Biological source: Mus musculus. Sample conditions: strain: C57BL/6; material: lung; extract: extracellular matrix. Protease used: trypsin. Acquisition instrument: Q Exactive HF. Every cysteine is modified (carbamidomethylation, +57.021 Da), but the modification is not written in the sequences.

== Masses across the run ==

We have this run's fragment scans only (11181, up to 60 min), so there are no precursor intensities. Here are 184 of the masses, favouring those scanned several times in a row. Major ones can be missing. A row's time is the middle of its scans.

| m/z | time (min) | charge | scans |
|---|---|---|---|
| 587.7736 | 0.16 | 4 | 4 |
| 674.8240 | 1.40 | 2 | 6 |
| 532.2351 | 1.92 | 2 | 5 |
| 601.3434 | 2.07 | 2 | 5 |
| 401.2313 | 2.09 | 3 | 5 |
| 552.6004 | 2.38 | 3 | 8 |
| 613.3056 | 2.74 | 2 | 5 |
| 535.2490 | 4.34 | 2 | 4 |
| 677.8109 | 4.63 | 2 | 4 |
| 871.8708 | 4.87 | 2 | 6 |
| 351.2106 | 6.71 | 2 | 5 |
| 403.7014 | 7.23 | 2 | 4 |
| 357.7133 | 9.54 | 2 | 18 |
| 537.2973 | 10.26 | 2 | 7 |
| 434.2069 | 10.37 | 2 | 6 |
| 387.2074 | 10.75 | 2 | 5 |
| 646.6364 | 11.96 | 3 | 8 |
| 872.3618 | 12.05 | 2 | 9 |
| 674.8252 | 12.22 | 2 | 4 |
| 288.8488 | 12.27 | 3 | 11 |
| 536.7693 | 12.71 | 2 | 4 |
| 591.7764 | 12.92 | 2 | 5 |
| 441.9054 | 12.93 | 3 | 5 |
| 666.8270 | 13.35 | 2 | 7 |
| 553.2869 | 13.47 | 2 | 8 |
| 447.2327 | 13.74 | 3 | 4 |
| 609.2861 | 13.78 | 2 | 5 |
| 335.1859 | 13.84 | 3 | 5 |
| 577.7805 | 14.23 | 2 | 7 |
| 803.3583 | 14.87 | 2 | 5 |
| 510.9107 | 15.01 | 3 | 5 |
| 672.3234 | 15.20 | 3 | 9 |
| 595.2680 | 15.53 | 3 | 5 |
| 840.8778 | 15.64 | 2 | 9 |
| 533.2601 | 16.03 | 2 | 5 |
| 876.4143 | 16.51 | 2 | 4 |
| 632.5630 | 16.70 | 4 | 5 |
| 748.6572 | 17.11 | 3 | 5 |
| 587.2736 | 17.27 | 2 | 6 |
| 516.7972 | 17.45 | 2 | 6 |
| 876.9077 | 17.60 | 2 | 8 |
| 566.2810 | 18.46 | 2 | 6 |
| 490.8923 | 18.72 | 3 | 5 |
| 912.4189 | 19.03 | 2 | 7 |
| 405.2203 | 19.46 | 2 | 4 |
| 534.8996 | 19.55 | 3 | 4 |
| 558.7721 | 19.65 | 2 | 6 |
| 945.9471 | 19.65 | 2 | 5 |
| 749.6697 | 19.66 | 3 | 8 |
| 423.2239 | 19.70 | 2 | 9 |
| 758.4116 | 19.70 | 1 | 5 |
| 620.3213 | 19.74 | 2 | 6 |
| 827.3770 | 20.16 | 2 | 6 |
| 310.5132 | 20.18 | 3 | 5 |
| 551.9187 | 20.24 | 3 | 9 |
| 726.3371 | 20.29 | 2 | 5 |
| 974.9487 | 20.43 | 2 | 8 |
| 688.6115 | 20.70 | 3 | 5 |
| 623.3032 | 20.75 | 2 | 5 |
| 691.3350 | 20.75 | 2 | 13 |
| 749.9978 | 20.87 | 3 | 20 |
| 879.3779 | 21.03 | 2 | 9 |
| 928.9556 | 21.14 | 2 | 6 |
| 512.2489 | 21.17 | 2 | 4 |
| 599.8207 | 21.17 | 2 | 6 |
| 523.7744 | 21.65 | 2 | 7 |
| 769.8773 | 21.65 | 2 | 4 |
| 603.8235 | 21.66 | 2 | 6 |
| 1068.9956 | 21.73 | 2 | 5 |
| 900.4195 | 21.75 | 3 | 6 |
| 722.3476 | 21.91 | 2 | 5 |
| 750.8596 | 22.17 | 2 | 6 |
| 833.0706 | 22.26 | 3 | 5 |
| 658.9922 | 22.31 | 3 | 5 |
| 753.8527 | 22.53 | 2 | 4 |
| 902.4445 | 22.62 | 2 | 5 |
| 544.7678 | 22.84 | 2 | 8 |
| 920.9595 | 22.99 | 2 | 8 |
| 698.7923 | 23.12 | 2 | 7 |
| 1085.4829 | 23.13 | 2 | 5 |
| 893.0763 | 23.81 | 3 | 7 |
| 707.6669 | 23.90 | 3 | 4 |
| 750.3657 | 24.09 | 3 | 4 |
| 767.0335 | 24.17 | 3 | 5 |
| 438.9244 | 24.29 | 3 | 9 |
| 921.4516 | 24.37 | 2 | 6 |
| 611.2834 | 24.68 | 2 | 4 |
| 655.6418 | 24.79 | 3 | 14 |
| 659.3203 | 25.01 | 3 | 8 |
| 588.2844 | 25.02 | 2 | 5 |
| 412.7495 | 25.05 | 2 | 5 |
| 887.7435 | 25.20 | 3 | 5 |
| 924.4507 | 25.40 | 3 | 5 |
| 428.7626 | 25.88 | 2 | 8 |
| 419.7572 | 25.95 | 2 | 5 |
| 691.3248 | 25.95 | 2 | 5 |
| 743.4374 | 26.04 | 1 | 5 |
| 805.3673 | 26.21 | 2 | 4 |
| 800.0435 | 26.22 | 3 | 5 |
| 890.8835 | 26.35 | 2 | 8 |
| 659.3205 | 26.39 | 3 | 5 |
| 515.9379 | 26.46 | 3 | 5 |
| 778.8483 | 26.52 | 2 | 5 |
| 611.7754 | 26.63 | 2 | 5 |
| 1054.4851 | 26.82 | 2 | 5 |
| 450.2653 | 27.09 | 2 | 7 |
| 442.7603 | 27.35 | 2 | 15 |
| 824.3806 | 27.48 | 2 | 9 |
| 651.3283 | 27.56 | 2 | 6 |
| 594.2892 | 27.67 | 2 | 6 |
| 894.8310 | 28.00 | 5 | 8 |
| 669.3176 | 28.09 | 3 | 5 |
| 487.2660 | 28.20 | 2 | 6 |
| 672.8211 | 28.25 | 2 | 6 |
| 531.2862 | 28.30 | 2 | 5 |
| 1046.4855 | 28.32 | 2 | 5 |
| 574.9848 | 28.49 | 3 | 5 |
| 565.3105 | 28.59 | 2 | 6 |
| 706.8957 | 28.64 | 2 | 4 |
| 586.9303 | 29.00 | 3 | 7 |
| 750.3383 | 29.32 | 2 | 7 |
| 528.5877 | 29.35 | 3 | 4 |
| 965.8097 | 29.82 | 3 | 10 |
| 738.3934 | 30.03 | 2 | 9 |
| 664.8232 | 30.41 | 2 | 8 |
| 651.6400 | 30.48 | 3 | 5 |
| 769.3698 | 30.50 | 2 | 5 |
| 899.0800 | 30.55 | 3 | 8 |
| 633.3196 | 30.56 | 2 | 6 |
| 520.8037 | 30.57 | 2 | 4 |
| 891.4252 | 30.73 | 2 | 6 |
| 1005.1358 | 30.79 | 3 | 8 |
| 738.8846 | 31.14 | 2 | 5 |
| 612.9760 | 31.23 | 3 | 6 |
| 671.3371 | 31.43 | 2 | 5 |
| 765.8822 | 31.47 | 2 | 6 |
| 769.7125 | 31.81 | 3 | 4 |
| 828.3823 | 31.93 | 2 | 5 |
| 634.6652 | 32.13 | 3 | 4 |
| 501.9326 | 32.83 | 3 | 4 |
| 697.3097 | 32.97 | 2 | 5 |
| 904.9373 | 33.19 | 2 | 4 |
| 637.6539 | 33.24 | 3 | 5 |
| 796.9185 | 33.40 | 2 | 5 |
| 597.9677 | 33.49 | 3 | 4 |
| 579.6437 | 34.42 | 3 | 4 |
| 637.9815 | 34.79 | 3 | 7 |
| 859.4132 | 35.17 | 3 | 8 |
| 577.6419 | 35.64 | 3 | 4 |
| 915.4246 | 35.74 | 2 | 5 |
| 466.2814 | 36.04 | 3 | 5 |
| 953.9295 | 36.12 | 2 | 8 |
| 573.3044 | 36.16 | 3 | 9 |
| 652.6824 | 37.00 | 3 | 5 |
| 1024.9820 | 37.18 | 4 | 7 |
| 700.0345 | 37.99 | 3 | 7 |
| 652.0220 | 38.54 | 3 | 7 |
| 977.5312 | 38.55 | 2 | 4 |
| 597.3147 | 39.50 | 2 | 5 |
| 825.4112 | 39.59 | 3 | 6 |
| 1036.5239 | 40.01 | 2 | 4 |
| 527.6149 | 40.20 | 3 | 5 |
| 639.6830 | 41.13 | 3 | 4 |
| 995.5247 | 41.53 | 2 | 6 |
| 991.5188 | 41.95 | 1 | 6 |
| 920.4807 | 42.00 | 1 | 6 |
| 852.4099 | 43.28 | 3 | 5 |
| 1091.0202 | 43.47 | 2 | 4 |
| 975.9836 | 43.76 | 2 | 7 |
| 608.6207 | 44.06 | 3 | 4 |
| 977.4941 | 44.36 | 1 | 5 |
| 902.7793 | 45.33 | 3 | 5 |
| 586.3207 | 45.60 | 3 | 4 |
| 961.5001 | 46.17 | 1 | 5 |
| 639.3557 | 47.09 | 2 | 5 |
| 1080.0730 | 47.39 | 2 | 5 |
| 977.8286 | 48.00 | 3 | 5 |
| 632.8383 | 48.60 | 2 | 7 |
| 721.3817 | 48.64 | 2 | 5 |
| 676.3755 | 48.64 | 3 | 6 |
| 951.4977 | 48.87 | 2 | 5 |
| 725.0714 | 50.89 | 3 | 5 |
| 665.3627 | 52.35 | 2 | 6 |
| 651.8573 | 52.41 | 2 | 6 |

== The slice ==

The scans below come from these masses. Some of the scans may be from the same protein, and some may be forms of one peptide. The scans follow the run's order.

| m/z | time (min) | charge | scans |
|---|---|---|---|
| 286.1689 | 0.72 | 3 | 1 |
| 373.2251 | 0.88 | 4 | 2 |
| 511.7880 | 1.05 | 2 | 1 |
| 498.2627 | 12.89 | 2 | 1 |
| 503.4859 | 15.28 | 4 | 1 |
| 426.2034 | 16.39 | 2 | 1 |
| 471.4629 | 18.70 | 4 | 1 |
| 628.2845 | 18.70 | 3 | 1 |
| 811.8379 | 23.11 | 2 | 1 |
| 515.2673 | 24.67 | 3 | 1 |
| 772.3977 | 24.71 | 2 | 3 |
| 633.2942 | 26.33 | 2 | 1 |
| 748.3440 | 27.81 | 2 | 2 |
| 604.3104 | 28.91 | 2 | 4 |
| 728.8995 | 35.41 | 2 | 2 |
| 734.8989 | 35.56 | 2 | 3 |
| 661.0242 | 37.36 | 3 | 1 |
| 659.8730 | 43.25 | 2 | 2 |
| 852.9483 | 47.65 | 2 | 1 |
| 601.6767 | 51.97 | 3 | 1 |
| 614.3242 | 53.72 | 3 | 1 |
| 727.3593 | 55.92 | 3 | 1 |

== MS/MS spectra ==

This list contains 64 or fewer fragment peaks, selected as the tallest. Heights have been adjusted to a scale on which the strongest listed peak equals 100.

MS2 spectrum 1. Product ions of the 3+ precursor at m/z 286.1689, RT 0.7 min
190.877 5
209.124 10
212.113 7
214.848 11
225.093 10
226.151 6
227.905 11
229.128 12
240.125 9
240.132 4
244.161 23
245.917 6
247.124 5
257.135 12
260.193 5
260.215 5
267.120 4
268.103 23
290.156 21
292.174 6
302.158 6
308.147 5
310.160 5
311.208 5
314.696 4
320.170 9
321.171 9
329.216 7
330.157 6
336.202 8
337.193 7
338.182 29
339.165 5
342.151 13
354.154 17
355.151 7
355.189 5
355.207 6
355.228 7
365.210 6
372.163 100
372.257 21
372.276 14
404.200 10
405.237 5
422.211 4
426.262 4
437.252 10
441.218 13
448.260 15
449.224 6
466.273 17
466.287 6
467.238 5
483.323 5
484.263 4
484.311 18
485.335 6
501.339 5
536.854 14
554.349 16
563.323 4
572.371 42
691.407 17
Best candidate: FHSLKPK, 0.99
Source protein: EH domain-containing protein 2 (Ehd2, Q8BH64) (or a close relative)
Ion assignments: {"244.161": "y2", "372.257": "y3", "485.335": "y4", "572.371": "y5", "372.163": "b3", "226.151": "y2-H2O", "355.228": "y3-NH3", "554.349": "y5-H2O", "691.407": "y6-H2O", "267.120": "b2-H2O", "354.154": "b3-H2O", "467.238": "b4-H2O", "257.135": "a2", "329.216": "internal SLK", "466.273": "internal HSLK"}

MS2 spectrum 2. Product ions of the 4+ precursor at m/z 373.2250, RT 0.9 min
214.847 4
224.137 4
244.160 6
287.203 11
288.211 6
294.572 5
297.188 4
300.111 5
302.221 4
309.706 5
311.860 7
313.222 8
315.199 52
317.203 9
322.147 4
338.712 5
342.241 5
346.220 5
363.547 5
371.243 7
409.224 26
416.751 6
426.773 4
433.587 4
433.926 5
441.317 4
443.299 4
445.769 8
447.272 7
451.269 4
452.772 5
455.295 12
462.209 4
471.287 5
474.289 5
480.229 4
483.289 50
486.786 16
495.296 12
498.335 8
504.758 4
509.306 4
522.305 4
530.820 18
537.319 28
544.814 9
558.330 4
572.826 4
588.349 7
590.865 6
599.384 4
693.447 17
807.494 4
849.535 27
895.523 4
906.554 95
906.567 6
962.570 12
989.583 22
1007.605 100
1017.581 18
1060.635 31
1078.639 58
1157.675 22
Best candidate: LVAQATSGAKFLKR, 0.45
Source protein: Spermatogenesis-associated protein 20 (Spata20, Q80YT5), if the peptide is right
Ion assignments: {"906.554": "y8", "1007.605": "y9", "1078.639": "y10", "483.289": "b5", "989.583": "y9-H2O", "495.296": "y9-H2O²⁺", "1060.635": "y10-H2O", "530.820": "y10-H2O²⁺", "455.295": "a5"}

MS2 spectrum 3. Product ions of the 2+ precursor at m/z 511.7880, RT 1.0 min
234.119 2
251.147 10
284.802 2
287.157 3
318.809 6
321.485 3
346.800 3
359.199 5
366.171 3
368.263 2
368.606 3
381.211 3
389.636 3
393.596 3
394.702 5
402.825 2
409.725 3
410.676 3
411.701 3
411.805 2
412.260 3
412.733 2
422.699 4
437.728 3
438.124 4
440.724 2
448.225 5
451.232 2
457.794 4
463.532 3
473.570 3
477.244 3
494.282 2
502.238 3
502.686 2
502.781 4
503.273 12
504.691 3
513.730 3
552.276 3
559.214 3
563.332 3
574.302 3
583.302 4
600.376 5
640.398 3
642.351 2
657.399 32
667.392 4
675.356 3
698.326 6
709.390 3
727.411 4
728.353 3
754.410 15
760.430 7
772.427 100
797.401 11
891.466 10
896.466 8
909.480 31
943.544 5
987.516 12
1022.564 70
Best candidate: LHLNAELGR, 0.55
Source protein: SPRY domain containing 3 (Spryd3, E9Q9B3), if the peptide is right
Ion assignments: {"772.427": "y7", "909.480": "y8", "251.147": "b2", "754.410": "y7-H2O", "891.466": "y8-H2O", "502.781": "parent-H2O²⁺", "503.273": "parent-NH3²⁺"}

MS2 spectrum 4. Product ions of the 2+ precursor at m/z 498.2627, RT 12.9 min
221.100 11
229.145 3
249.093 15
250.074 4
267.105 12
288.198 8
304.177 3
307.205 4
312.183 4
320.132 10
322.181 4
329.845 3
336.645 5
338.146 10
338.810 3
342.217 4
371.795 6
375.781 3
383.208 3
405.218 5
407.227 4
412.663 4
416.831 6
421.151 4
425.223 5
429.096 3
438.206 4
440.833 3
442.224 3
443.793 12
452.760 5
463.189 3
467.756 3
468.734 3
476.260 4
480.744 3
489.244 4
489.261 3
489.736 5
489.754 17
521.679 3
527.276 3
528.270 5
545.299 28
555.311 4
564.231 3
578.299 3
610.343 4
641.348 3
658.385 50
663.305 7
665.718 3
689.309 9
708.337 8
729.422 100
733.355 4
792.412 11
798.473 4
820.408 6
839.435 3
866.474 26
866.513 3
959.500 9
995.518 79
Best candidate: EHALQELR, 0.99
Source protein: Heat shock 70 kDa protein 12B (Hspa12b, Q9CZJ2)
Ion assignments: {"288.198": "y2", "545.299": "y4", "658.385": "y5", "729.422": "y6", "866.474": "y7", "267.105": "b2", "338.146": "b3", "708.337": "b6", "528.270": "y4-NH3", "641.348": "y5-NH3", "425.223": "y7-NH3²⁺", "249.093": "b2-H2O", "320.132": "b3-H2O", "489.261": "parent-H2O²⁺", "489.754": "parent-NH3²⁺", "995.518": "parent", "442.224": "internal ALQE"}

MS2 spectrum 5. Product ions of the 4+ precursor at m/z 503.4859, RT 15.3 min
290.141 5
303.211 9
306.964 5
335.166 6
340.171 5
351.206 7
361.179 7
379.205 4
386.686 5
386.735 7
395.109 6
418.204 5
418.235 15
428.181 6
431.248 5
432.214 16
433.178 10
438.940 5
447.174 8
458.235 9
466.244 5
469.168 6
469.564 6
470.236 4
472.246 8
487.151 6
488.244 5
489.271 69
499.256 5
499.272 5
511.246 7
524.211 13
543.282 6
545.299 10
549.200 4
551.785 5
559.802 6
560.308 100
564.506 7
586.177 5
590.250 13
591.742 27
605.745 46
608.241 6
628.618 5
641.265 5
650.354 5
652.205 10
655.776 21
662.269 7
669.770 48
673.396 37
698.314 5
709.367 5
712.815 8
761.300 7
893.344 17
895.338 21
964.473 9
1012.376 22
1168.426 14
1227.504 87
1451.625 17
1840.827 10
Best candidate: GLAHCGCHPGYQLAADRK, 0.99
Source protein: Multiple epidermal growth factor-like domains protein 6 (Megf6, Q80V70)
Ion assignments: {"303.211": "y2", "418.235": "y3", "489.271": "y4", "560.308": "y5", "673.396": "y6", "559.802": "y10²⁺", "1840.827": "y16", "379.205": "b4", "893.344": "b8", "447.174": "b8²⁺", "524.211": "b10²⁺", "605.745": "b11²⁺", "669.770": "b12²⁺", "1451.625": "b13", "472.246": "y4-NH3", "543.282": "y5-NH3"}

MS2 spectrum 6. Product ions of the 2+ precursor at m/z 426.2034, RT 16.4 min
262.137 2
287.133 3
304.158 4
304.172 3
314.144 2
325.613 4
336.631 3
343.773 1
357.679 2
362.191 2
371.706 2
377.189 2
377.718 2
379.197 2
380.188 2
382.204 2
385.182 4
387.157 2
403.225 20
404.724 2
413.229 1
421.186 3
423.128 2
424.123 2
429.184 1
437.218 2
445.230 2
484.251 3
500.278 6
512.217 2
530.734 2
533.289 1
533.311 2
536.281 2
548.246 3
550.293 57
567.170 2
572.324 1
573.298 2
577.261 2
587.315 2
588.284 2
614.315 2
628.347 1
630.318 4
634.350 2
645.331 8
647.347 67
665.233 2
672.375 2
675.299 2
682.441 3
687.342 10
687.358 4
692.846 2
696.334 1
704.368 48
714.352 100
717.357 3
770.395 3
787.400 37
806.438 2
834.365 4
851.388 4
Best candidate: M(ox)GPFVER, 0.99
Source protein: EH domain-containing protein 2 (Ehd2, Q8BH64)
Ion assignments: {"304.158": "y2", "403.225": "y3", "550.293": "y4", "647.347": "y5", "704.368": "y6", "548.246": "b5", "287.133": "y2-NH3", "630.318": "y5-NH3", "687.342": "y6-NH3", "385.182": "b4-CH4SO", "484.251": "b5-CH4SO"}

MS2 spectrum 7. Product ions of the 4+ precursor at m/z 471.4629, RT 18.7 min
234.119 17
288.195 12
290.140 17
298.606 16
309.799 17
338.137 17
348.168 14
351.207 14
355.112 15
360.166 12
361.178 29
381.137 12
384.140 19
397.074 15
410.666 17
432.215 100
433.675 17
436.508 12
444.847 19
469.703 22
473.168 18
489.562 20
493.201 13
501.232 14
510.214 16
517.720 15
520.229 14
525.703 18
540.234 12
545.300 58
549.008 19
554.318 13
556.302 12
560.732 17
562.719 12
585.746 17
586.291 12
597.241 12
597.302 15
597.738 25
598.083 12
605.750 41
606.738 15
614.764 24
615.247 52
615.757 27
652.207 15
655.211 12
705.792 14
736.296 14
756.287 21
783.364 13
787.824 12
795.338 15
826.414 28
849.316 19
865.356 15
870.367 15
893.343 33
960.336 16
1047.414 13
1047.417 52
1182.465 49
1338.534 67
Compared with scan 5, the neutral mass is about 128.09 Da lighter. The peaks in common include that scan's b8. Moved by the same mass: that scan's y3 to 290.140 (y2 here), y4 to 361.178 (y3 here), y5 to 432.215 (y4 here), y6 to 545.300 (y5 here).
Best candidate: GLAHCGCHPGYQLAADR, 0.90
Source protein: Multiple epidermal growth factor-like domains protein 6 (Megf6, Q80V70)
Ion assignments: {"290.140": "y2", "361.178": "y3", "432.215": "y4", "545.300": "y5", "756.287": "b7", "893.343": "b8", "1047.417": "b10", "1338.534": "b12"}

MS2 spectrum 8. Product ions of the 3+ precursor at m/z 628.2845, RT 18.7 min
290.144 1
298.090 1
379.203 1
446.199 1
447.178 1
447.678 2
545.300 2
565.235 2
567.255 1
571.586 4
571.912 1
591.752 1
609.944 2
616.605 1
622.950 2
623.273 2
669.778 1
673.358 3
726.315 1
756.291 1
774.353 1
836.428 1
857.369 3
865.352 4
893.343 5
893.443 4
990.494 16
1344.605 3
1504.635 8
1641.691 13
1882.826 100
The same neutral mass as scan 7, in a different charge state and at about the same time. The peaks in common include scan 7's b7, b8, y2 and y5.
Best candidate: GLAHCGCHPGYQLAADR, 0.99
Source protein: Multiple epidermal growth factor-like domains protein 6 (Megf6, Q80V70)
Ion assignments: {"290.144": "y2", "545.300": "y5", "673.358": "y6", "836.428": "y7", "893.443": "y8", "990.494": "y9", "1344.605": "y12", "1504.635": "y13", "1641.691": "y14", "379.203": "b4", "756.291": "b7", "893.343": "b8", "447.178": "b8²⁺", "669.778": "b12²⁺", "726.315": "b13²⁺", "865.352": "a8", "1882.826": "parent", "446.199": "internal PGYQ"}

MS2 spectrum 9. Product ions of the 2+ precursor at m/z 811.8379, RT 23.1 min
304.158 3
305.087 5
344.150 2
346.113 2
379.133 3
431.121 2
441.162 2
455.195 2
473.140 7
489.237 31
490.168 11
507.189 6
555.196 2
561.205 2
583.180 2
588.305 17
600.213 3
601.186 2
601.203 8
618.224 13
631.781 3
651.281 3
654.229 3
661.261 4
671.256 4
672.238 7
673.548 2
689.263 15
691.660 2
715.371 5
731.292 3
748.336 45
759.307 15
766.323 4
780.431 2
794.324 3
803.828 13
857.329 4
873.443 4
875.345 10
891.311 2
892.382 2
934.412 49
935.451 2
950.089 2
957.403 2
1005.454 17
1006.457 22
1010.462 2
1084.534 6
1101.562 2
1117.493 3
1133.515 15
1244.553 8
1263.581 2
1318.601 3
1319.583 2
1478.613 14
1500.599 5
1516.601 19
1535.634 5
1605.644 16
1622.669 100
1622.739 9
Best candidate: SGCGQQAWCVGQER, 0.99
Source protein: Multiple epidermal growth factor-like domains protein 6 (Megf6, Q80V70)
Ion assignments: {"304.158": "y2", "489.237": "y4", "588.305": "y5", "748.336": "y6", "934.412": "y7", "1005.454": "y8", "1133.515": "y9", "1478.613": "y12", "1535.634": "y13", "305.087": "b3", "490.168": "b5", "618.224": "b6", "689.263": "b7", "875.345": "b8", "651.281": "y11-NH3²⁺", "731.292": "y12-NH3²⁺", "473.140": "b5-NH3", "600.213": "b6-H2O", "601.203": "b6-NH3", "671.256": "b7-H2O", "672.238": "b7-NH3", "857.329": "b8-H2O", "1622.669": "parent", "346.113": "internal CGQ"}

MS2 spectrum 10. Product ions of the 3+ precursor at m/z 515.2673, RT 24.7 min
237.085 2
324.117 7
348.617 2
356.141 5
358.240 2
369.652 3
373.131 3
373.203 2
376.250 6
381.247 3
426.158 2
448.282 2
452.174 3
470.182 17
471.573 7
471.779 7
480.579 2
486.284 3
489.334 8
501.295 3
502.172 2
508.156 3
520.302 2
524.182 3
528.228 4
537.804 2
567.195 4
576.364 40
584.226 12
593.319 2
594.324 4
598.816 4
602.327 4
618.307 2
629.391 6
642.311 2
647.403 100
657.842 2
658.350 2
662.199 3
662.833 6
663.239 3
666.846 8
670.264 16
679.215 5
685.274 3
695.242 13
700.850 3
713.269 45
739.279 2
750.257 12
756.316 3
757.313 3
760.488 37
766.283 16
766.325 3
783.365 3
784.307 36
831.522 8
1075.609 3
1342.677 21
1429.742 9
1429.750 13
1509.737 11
Best candidate: NPEENEAIASITKK, 0.99
Source protein: Pulmonary surfactant-associated protein A (Sftpa1, P35242)
Ion assignments: {"376.250": "y3", "489.334": "y4", "576.364": "y5", "647.403": "y6", "760.488": "y7", "831.522": "y8", "537.804": "y10²⁺", "602.327": "y11²⁺", "666.846": "y12²⁺", "1429.750": "y13", "470.182": "b4", "584.226": "b5", "713.269": "b6", "784.307": "b7", "358.240": "y3-H2O", "629.391": "y6-H2O", "471.779": "y9-H2O²⁺", "593.319": "y11-H2O²⁺", "657.842": "y12-H2O²⁺", "324.117": "b3-NH3", "452.174": "b4-H2O", "567.195": "b5-NH3", "766.283": "b7-H2O", "685.274": "a6", "356.141": "internal PEE", "373.131": "internal EEN", "373.203": "internal ASIT", "502.172": "internal EENE", "670.264": "internal PEENEA", "658.350": "y12-H2O²⁺+i"}

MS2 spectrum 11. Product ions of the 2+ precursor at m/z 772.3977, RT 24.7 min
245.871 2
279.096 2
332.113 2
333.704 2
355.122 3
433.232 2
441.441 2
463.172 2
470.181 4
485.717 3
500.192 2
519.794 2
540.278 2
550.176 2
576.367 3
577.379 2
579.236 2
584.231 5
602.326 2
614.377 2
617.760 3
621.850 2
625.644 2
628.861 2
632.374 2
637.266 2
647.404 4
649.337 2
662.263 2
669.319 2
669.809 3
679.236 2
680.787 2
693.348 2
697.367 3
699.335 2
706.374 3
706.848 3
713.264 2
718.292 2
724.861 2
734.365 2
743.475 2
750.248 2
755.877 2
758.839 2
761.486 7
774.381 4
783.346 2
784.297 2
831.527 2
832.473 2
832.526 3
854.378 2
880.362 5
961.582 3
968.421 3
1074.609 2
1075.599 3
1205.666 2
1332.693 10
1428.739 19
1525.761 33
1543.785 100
Same neutral mass as scan 10, in a different charge state and at about the same time. The peaks in common include that scan's b4, b5, b6, b7, y5, y6, y8 and y11²⁺.
Best candidate: NPEENEAIASITKK, 0.99
Source protein: Pulmonary surfactant-associated protein A (Sftpa1, P35242)
Ion assignments: {"576.367": "y5", "647.404": "y6", "831.527": "y8", "1074.609": "y10", "602.326": "y11²⁺", "1332.693": "y12", "470.181": "b4", "584.231": "b5", "713.264": "b6", "784.297": "b7", "968.421": "b9", "699.335": "b13²⁺", "743.475": "y7-NH3", "706.374": "y13-H2O²⁺", "706.848": "y13-NH3²⁺", "880.362": "b8-NH3", "1543.785": "parent"}

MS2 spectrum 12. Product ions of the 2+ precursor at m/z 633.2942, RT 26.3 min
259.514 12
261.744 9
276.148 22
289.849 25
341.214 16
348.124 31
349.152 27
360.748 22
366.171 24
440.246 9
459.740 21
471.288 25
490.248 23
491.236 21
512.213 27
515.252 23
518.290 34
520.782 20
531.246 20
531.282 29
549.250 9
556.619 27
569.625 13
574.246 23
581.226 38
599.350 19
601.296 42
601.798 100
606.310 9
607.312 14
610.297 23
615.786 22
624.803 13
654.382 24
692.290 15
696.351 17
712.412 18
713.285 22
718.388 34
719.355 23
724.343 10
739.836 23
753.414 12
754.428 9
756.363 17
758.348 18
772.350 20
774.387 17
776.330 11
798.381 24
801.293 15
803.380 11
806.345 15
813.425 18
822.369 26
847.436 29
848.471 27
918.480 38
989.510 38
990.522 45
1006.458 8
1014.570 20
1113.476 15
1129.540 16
Best candidate: M(ox)EAAELSLEEK, 0.99
Source protein: Myocardial zonula adherens protein (Myzap, Q3UIJ9)
Ion assignments: {"518.290": "y4", "718.388": "y6", "847.436": "y7", "918.480": "y8", "459.740": "y8²⁺", "989.510": "y9", "348.124": "b3", "601.296": "parent-CH4SO²⁺", "990.522": "y9+i"}

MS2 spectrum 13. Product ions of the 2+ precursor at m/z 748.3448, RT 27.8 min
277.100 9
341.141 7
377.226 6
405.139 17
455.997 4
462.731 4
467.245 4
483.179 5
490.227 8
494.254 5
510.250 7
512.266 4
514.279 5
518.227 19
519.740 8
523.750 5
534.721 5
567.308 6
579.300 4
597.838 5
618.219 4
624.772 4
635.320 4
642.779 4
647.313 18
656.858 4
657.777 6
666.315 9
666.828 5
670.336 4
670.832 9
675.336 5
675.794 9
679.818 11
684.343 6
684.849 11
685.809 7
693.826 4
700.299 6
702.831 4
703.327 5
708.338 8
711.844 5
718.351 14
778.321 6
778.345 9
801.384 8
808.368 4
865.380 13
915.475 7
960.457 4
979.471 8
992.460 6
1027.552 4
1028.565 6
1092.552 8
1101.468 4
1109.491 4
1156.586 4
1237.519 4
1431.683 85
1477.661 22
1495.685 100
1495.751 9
Best candidate: M(ox)QELLM(ox)AHDFTK, 0.99
Source protein: EH domain-containing protein 2 (Ehd2, Q8BH64)
Ion assignments: {"510.250": "y4", "647.313": "y5", "718.351": "y6", "865.380": "y7", "405.139": "b3", "518.227": "b4", "778.345": "b6", "1101.468": "b9", "624.772": "b10²⁺", "801.384": "y7-CH4SO", "960.457": "y8-H2O", "1027.552": "y9-CH4SO", "666.315": "y11-NH3²⁺", "567.308": "b5-CH4SO", "1495.685": "parent"}

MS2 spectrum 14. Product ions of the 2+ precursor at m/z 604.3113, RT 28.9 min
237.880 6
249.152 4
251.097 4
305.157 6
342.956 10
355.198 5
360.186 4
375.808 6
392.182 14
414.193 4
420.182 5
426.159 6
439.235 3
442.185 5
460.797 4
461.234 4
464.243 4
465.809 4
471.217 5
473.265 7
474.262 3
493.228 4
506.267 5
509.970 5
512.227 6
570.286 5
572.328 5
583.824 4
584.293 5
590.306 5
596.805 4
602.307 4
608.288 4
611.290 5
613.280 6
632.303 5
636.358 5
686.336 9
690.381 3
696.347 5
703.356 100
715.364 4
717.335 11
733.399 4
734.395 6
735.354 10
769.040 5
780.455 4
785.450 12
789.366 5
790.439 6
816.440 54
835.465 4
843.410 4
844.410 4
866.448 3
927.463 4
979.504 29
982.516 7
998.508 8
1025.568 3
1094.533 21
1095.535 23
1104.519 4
Best candidate: LDYLTETQPK, 0.99
Source protein: Myocardial zonula adherens protein (Myzap, Q3UIJ9)
Ion assignments: {"473.265": "y4", "602.307": "y5", "703.356": "y6", "816.440": "y7", "979.504": "y8", "1094.533": "y9", "392.182": "b3", "735.354": "b6", "355.198": "y3-NH3", "584.293": "y5-H2O", "686.336": "y6-NH3", "717.335": "b6-H2O", "493.228": "internal DYLT", "1095.535": "y9+i"}

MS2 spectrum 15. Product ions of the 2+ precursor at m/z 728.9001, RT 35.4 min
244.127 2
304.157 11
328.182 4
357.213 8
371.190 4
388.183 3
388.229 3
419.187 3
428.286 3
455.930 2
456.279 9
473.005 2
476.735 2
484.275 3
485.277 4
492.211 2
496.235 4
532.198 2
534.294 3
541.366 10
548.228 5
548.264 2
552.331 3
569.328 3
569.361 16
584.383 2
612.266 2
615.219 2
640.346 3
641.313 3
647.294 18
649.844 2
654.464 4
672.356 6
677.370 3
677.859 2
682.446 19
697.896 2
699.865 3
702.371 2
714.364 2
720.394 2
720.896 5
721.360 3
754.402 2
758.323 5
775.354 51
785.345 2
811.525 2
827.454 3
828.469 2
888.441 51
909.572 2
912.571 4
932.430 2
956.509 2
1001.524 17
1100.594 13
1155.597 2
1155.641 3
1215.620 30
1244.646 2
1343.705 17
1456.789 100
Best candidate: LKDVLLQVEDER, 0.99
Source protein: Myosin-9 (Myh9, Q8VDD5)
Ion assignments: {"304.157": "y2", "419.187": "y3", "548.228": "y4", "647.294": "y5", "775.354": "y6", "388.183": "y6²⁺", "888.441": "y7", "1001.524": "y8", "1100.594": "y9", "1215.620": "y10", "1343.705": "y11", "672.356": "y11²⁺", "357.213": "b3", "456.279": "b4", "569.361": "b5", "682.446": "b6", "909.572": "b8", "758.323": "y6-NH3", "552.331": "b5-NH3", "428.286": "a4", "541.366": "a5", "720.394": "parent-NH3²⁺", "1456.789": "parent", "244.127": "internal KD"}

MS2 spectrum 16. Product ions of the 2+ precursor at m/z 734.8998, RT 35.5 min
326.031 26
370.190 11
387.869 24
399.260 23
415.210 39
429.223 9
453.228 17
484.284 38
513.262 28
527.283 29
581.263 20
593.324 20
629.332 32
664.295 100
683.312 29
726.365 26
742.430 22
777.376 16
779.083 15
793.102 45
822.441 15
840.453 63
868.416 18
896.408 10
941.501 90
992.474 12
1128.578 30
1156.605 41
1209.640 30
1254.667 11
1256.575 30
Best candidate: TLVDVTLENSHIK, 0.90
Source protein: Myocardial zonula adherens protein (Myzap, Q3UIJ9)
Ion assignments: {"484.284": "y4", "840.453": "y7", "941.501": "y8", "1254.667": "y11", "742.430": "b7", "822.441": "y7-H2O"}

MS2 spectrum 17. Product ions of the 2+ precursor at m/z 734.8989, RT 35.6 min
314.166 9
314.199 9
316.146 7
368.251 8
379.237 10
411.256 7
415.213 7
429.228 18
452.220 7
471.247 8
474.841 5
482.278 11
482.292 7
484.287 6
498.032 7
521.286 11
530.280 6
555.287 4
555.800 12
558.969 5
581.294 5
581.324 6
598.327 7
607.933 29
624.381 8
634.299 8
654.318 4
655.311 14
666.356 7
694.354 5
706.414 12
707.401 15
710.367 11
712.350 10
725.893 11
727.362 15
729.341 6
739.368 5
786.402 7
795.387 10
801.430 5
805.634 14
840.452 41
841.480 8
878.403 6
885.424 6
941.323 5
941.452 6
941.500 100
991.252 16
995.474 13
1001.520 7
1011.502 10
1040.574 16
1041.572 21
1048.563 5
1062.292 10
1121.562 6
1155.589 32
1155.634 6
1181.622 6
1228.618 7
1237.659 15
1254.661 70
The same precursor as scan 16 and at about the same time. Shared peaks include scan 16's y4, y7, y8 and y11.
Best candidate: TLVDVTLENSHIK, 0.99
Source protein: Myocardial zonula adherens protein (Myzap, Q3UIJ9)
Ion assignments: {"484.287": "y4", "598.327": "y5", "727.362": "y6", "840.452": "y7", "941.500": "y8", "471.247": "y8²⁺", "1040.574": "y9", "1155.589": "y10", "1254.661": "y11", "429.228": "b4", "581.294": "y5-NH3", "1237.659": "y11-NH3", "725.893": "parent-H2O²⁺", "316.146": "internal DVT", "415.213": "internal VDVT", "452.220": "internal NSHI"}

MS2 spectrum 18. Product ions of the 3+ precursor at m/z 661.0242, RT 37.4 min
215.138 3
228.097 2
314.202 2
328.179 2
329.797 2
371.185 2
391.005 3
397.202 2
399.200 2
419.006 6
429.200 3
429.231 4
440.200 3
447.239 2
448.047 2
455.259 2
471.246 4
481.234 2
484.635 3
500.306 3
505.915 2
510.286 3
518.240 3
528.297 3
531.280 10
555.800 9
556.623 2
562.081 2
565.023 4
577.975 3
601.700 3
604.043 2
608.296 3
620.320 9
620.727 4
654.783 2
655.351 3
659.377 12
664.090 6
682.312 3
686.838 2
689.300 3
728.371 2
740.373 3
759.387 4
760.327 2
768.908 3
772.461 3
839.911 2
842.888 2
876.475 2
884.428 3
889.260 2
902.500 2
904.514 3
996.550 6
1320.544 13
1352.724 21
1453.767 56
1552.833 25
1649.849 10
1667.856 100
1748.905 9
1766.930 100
Relative to scan 16, this peptide measures about 512.27 Da heavier. Moved by the same mass: that scan's y4 to 996.550 (y8 here), y7 to 1352.724 (y11 here), y8 to 1453.767 (y12 here), y11 to 1766.930 (y15 here).
Best candidate: TLVDVTLENSHIKDQIR, 0.99
Source protein: Myocardial zonula adherens protein (Myzap, Q3UIJ9)
Ion assignments: {"531.280": "y4", "659.377": "y5", "772.461": "y6", "455.259": "y7²⁺", "996.550": "y8", "555.800": "y9²⁺", "620.320": "y10²⁺", "1352.724": "y11", "1453.767": "y12", "1552.833": "y13", "1667.856": "y14", "556.623": "y14³⁺", "1766.930": "y15", "215.138": "b2", "314.202": "b3", "429.231": "b4", "528.297": "b5", "1649.849": "y14-H2O", "1748.905": "y15-H2O", "510.286": "b5-H2O", "500.306": "a5", "655.351": "parent-NH3³⁺"}

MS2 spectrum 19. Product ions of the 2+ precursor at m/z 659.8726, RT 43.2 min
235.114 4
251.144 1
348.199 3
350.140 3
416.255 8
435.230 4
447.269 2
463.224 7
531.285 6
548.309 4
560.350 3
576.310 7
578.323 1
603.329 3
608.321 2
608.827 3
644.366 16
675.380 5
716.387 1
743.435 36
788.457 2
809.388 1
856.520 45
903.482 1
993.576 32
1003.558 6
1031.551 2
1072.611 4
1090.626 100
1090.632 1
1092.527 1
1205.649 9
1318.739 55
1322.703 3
Best candidate: LDPHLVLDQLR, 0.99
Source protein: Myosin-9 (Myh9, Q8VDD5) (or a close relative)
Ion assignments: {"416.255": "y3", "531.285": "y4", "644.366": "y5", "743.435": "y6", "856.520": "y7", "993.576": "y8", "1090.632": "y9", "1205.649": "y10", "603.329": "y10²⁺", "463.224": "b4", "576.310": "b5", "675.380": "b6", "788.457": "b7", "903.482": "b8", "1031.551": "b9", "1072.611": "y9-H2O", "435.230": "a4", "1318.739": "parent", "348.199": "internal PHL", "447.269": "internal PHLV", "560.350": "internal PHLVL"}

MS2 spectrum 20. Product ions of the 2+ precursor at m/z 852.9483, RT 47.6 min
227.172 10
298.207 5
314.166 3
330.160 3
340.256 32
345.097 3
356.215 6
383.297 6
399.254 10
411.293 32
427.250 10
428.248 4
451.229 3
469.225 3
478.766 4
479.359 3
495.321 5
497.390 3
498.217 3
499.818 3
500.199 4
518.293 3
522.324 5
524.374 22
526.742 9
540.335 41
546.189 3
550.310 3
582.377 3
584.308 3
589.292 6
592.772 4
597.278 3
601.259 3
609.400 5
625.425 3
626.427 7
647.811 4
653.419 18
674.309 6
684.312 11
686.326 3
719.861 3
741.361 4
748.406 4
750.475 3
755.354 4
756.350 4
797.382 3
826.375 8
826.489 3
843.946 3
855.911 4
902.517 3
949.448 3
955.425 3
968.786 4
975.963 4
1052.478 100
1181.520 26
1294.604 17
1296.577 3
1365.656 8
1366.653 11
Best candidate: LLIALEPEAASVYCR, 0.99
Source protein: Heat shock 70 kDa protein 12B (Hspa12b, Q9CZJ2)
Ion assignments: {"498.217": "y3", "597.278": "y4", "684.312": "y5", "755.354": "y6", "826.375": "y7", "955.425": "y8", "1052.478": "y9", "526.742": "y9²⁺", "1181.520": "y10", "1294.604": "y11", "647.811": "y11²⁺", "1365.656": "y12", "227.172": "b2", "340.256": "b3", "411.293": "b4", "524.374": "b5", "653.419": "b6", "750.475": "b7", "674.309": "y12-H2O²⁺", "383.297": "a4", "625.425": "a6", "843.946": "parent-H2O²⁺", "427.250": "internal IALE", "469.225": "internal LEPE", "1366.653": "y12+i"}

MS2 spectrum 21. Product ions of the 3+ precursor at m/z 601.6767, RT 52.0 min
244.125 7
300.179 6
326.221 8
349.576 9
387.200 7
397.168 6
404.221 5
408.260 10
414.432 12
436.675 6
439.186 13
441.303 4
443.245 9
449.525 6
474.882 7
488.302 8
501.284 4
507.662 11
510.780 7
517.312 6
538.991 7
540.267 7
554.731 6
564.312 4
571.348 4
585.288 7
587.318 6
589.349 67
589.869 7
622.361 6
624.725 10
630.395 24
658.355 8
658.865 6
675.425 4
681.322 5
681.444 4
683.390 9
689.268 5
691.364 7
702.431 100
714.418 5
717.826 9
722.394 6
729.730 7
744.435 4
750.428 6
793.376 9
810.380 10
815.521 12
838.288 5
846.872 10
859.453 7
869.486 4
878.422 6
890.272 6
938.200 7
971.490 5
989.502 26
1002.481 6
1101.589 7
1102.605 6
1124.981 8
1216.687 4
Best candidate: KFQILNDEIITILDK, 0.99
Source protein: Cytoplasmic FMR1-interacting protein 1 (Cyfip1, Q7TMB8)
Ion assignments: {"488.302": "y4", "589.349": "y5", "702.431": "y6", "815.521": "y7", "408.260": "y7²⁺", "587.318": "y10²⁺", "404.221": "b3", "517.312": "b4", "630.395": "b5", "744.435": "b6", "859.453": "b7", "1101.589": "b9", "658.355": "b11²⁺", "244.125": "y2-H2O", "571.348": "y5-H2O", "387.200": "b3-NH3", "971.490": "b8-NH3", "441.303": "internal IITI", "443.245": "internal TILD"}

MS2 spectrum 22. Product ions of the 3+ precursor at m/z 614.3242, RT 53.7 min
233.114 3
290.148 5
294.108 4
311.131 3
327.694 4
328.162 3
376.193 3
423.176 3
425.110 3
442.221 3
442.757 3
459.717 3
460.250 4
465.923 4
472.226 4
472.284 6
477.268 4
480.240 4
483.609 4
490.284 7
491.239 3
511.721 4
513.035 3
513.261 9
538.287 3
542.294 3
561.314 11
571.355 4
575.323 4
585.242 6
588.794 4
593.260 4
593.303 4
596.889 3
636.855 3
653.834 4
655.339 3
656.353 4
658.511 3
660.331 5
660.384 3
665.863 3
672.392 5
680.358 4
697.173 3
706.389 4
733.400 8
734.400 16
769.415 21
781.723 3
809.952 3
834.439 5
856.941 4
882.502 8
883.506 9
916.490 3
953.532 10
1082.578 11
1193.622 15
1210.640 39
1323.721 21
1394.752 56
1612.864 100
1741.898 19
Best candidate: VEFAALQEALAHALTEK, 0.99
Source protein: Nuclear mitotic apparatus protein 1 (Numa1, E9Q7G0)
Ion assignments: {"490.284": "y4", "561.314": "y5", "769.415": "y7", "882.502": "y8", "953.532": "y9", "477.268": "y9²⁺", "1082.578": "y10", "1210.640": "y11", "1323.721": "y12", "1394.752": "y13", "733.400": "y14²⁺", "1612.864": "y15", "1741.898": "y16", "680.358": "y6-H2O", "1193.622": "y11-NH3", "290.148": "internal FAA"}

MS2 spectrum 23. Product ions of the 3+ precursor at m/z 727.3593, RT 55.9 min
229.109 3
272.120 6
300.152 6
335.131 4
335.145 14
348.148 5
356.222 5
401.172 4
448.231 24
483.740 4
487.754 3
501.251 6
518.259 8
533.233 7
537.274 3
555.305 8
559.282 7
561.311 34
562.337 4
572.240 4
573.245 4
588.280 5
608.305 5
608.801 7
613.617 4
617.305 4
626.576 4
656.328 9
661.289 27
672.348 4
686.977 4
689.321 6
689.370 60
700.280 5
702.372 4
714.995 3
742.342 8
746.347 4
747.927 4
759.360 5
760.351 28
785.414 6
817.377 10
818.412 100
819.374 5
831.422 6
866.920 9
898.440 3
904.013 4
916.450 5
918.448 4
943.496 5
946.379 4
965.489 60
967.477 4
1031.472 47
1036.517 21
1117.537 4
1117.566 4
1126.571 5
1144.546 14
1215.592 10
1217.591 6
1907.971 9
Best candidate: ASGGPYGAVGVDLAFEQLLCR, 0.99
Source protein: Heat shock 70 kDa protein 12B (Hspa12b, Q9CZJ2)
Ion assignments: {"335.145": "y2", "448.231": "y3", "561.311": "y4", "689.370": "y5", "818.412": "y6", "965.489": "y7", "1036.517": "y8", "1907.971": "y17", "533.233": "b6", "661.289": "b8", "760.351": "b9", "817.377": "b10", "916.450": "b11", "1031.472": "b12", "1144.546": "b13", "1215.592": "b14", "672.348": "y5-NH3", "572.240": "b7-H2O", "742.342": "b9-H2O", "898.440": "b11-H2O", "272.120": "internal GVD", "300.152": "internal DLA", "518.259": "internal FEQL"}

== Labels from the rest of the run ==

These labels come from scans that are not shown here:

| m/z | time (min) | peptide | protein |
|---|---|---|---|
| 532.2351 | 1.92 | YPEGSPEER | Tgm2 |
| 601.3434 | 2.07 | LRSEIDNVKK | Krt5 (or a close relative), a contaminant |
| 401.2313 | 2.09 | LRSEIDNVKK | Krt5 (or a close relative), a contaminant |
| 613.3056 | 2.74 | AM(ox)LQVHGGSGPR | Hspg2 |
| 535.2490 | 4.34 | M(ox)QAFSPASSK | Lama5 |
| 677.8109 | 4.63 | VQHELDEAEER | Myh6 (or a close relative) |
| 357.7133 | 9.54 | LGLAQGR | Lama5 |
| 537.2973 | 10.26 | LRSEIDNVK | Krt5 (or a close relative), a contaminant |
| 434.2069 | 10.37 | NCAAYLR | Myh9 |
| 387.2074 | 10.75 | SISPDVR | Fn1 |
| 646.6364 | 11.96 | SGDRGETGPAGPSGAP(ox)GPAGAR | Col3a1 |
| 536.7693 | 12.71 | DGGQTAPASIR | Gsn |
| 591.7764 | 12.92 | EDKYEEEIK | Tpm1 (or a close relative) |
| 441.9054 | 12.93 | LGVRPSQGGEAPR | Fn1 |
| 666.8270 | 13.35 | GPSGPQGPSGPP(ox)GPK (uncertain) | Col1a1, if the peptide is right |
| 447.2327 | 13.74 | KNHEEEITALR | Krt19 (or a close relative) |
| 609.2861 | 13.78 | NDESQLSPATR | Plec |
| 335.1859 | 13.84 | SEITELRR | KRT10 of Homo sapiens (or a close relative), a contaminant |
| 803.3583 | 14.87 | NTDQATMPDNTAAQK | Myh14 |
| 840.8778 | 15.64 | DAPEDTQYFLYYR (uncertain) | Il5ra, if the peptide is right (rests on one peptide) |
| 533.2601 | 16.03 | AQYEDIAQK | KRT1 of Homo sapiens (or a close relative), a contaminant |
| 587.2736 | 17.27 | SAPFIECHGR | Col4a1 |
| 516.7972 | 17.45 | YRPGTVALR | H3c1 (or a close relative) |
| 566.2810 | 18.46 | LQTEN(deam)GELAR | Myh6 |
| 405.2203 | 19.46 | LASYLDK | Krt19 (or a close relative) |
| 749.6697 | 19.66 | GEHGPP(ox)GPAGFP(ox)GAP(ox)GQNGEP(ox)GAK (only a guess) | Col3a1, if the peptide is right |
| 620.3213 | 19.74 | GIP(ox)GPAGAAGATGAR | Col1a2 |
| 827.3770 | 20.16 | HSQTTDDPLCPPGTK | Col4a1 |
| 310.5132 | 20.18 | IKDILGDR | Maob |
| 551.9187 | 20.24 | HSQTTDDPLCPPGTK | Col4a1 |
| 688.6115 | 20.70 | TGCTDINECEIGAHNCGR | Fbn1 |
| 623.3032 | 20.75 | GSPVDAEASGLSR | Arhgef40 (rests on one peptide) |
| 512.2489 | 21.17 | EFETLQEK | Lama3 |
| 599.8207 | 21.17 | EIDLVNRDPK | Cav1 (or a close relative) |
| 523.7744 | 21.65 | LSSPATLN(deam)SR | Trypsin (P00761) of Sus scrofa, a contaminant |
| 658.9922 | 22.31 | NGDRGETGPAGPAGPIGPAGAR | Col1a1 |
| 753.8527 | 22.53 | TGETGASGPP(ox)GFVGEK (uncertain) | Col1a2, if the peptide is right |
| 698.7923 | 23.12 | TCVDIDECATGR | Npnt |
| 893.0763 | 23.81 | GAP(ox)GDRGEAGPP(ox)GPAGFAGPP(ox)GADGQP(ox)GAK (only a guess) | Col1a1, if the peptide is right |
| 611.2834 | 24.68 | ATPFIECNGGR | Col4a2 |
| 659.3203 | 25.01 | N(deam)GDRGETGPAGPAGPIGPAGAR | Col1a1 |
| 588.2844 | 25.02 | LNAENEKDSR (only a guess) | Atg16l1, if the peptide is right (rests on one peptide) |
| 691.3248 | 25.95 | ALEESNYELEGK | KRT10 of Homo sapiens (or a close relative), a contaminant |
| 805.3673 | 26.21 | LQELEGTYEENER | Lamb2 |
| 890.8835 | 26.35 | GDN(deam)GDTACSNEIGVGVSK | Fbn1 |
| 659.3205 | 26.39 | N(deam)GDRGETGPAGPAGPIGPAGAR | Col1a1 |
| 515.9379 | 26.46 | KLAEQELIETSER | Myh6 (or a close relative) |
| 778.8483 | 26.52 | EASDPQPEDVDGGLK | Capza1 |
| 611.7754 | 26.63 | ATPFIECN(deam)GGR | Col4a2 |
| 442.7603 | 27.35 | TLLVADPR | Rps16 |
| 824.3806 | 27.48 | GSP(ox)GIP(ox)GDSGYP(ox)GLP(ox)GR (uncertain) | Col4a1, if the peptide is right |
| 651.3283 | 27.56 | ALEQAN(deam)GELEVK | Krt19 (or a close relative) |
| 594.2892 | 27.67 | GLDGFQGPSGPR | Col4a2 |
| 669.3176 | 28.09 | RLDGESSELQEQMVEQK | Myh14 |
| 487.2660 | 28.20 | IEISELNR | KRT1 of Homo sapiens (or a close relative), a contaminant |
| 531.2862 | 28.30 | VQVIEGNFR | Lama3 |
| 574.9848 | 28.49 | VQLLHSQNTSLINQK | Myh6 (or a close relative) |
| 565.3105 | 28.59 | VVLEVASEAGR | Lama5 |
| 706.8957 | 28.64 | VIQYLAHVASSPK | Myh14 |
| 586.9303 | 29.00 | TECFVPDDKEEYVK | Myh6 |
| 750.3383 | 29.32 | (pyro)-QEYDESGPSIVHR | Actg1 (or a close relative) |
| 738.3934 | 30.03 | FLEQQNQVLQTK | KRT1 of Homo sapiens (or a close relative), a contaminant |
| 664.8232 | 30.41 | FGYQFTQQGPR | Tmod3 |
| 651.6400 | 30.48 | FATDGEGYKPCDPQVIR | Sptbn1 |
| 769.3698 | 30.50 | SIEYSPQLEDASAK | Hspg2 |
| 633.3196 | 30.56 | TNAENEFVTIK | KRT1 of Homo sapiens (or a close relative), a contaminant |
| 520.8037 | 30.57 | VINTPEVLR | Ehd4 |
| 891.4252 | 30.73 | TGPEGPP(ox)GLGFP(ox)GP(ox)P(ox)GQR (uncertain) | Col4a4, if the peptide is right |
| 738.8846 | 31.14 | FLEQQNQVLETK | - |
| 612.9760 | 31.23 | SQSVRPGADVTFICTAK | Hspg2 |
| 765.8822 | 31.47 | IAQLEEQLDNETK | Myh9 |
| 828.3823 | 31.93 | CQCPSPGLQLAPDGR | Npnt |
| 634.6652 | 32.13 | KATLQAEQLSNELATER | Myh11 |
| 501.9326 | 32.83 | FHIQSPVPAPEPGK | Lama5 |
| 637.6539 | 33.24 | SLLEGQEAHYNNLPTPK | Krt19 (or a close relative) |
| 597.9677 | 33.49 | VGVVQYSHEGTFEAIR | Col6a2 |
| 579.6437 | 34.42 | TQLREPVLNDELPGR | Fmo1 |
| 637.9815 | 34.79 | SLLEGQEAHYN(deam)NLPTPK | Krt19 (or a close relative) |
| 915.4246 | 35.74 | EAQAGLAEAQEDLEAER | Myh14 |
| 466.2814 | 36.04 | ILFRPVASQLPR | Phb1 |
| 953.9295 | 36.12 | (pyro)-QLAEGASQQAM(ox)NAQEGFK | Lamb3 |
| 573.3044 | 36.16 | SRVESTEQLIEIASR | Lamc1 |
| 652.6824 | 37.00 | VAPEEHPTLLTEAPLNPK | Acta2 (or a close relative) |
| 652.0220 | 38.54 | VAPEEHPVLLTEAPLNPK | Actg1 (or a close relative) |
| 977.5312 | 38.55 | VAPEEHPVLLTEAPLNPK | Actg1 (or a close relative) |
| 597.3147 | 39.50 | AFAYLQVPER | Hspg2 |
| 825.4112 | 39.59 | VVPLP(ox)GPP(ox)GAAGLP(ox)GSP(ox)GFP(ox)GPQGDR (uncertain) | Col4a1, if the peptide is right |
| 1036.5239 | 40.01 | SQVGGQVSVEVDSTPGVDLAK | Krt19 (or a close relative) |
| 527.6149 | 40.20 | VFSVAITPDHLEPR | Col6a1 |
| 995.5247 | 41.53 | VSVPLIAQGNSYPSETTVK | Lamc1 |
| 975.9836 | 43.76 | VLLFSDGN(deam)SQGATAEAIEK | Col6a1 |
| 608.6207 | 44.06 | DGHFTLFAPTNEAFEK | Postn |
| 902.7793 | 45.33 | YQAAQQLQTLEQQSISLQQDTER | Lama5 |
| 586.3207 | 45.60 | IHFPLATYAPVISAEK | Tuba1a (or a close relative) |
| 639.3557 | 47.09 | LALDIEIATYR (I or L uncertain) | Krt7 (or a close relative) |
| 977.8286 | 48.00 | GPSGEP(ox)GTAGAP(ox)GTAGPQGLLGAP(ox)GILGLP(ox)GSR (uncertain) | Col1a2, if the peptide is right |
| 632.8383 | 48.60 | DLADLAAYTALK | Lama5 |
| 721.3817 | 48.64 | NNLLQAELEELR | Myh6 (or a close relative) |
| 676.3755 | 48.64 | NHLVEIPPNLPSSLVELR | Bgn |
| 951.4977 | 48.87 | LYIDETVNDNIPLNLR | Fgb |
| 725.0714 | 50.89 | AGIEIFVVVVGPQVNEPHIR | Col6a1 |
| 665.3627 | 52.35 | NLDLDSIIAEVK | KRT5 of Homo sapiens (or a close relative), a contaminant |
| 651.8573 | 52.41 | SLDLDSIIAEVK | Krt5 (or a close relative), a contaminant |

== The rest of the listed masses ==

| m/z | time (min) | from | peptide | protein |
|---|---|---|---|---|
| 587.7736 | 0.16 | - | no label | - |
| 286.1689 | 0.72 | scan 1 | FHSLKPK | Ehd2 (or a close relative) |
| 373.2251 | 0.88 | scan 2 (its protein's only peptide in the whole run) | LVAQATSGAKFLKR (only a guess) | Spata20, if the peptide is right (rests on one peptide) |
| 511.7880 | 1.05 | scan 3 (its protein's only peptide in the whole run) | LHLNAELGR (uncertain) | Spryd3, if the peptide is right (rests on one peptide) |
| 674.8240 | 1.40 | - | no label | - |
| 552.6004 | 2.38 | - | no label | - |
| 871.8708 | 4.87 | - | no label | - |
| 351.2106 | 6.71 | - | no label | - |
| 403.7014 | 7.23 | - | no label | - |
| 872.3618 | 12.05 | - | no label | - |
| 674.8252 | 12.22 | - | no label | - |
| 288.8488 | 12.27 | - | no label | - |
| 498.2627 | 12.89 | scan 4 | EHALQELR | Hspa12b |
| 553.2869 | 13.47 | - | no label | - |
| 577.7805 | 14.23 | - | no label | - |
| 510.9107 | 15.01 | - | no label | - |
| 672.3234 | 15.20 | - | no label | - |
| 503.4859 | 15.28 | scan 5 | GLAHCGCHPGYQLAADRK | Megf6 |
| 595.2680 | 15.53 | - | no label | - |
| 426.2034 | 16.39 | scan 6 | M(ox)GPFVER | Ehd2 |
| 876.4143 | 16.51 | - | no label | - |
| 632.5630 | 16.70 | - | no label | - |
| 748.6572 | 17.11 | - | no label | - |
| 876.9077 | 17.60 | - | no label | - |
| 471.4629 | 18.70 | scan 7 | GLAHCGCHPGYQLAADR | Megf6 |
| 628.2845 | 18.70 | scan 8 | GLAHCGCHPGYQLAADR | Megf6 |
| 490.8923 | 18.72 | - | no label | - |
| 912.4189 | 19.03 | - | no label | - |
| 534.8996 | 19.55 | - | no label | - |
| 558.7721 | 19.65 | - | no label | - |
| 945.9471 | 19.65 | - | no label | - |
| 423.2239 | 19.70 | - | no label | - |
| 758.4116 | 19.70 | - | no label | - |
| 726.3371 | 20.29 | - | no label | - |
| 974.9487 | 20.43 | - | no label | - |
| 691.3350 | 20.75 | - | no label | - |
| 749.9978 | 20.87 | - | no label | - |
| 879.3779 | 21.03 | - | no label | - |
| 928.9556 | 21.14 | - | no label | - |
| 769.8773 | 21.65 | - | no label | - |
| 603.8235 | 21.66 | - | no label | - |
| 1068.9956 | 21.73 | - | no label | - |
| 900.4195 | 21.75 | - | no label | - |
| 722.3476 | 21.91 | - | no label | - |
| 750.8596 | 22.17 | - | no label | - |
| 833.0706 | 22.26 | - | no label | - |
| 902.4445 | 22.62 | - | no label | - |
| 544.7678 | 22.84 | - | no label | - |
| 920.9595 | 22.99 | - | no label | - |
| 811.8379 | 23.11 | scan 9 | SGCGQQAWCVGQER | Megf6 |
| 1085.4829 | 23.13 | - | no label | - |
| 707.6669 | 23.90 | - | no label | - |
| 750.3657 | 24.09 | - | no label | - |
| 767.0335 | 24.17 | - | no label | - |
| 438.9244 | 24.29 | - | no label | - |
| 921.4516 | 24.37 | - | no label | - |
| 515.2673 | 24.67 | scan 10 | NPEENEAIASITKK | Sftpa1 |
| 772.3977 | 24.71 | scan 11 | NPEENEAIASITKK | Sftpa1 |
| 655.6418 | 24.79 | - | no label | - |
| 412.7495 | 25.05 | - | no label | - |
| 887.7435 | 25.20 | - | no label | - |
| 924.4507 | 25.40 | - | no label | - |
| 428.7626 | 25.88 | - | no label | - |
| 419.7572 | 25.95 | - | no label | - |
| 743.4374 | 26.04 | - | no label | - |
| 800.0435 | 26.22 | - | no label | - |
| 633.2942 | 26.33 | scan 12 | M(ox)EAAELSLEEK | Myzap |
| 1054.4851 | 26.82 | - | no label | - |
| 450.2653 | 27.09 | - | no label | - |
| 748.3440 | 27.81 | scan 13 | M(ox)QELLM(ox)AHDFTK | Ehd2 |
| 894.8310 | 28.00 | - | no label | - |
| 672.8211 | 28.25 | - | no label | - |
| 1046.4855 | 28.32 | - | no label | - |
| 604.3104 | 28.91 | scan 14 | LDYLTETQPK | Myzap |
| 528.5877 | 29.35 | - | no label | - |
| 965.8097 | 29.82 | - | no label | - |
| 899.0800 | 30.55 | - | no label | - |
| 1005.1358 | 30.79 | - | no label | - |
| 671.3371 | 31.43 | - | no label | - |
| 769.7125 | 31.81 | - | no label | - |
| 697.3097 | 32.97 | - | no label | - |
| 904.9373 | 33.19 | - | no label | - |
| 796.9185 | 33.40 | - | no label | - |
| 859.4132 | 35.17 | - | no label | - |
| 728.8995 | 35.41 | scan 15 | LKDVLLQVEDER | Myh9 |
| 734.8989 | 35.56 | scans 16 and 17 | TLVDVTLENSHIK | Myzap |
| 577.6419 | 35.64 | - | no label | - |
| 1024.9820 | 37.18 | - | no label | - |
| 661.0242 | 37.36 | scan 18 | TLVDVTLENSHIKDQIR | Myzap |
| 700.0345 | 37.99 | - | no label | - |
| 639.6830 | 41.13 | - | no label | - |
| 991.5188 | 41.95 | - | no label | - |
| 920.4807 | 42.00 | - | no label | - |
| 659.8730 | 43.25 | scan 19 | LDPHLVLDQLR | Myh9 (or a close relative) |
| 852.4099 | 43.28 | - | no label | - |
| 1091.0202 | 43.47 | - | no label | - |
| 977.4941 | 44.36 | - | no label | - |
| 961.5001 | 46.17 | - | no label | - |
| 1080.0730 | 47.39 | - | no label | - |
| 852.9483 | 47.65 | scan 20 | LLIALEPEAASVYCR | Hspa12b |
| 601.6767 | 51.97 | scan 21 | KFQILNDEIITILDK | Cyfip1 |
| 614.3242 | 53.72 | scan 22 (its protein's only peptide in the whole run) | VEFAALQEALAHALTEK | Numa1 (rests on one peptide) |
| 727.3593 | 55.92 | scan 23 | ASGGPYGAVGVDLAFEQLLCR | Hspa12b |

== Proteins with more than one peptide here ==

- Scans 1, 6 and 13: 3 peptides of EH domain-containing protein 2 (Ehd2, Q8BH64). These scans cover residues 359-377 and 419-425 of its 543 residues. 1 of the peptides could also come from a close relative.
- Scans 4, 20 and 23: 3 peptides of Heat shock 70 kDa protein 12B (Hspa12b, Q9CZJ2). These scans cover residues 182-189, 237-251 and 346-366 of its 685 residues.
- Scans 5, 7, 8 and 9: 3 peptides of Multiple epidermal growth factor-like domains protein 6 (Megf6, Q80V70). These scans cover residues 71-84 and 266-283 of its 1572 residues.
- Scans 12, 14, 16, 17 and 18: 4 peptides of Myocardial zonula adherens protein (Myzap, Q3UIJ9). These scans cover residues 177-193, 285-295 and 409-418 of its 466 residues.
- Scans 15 and 19: 2 peptides of Myosin-9 (Myh9, Q8VDD5). These scans cover residues 683-693 and 1844-1855 of its 1960 residues. 1 of the peptides could also come from a close relative.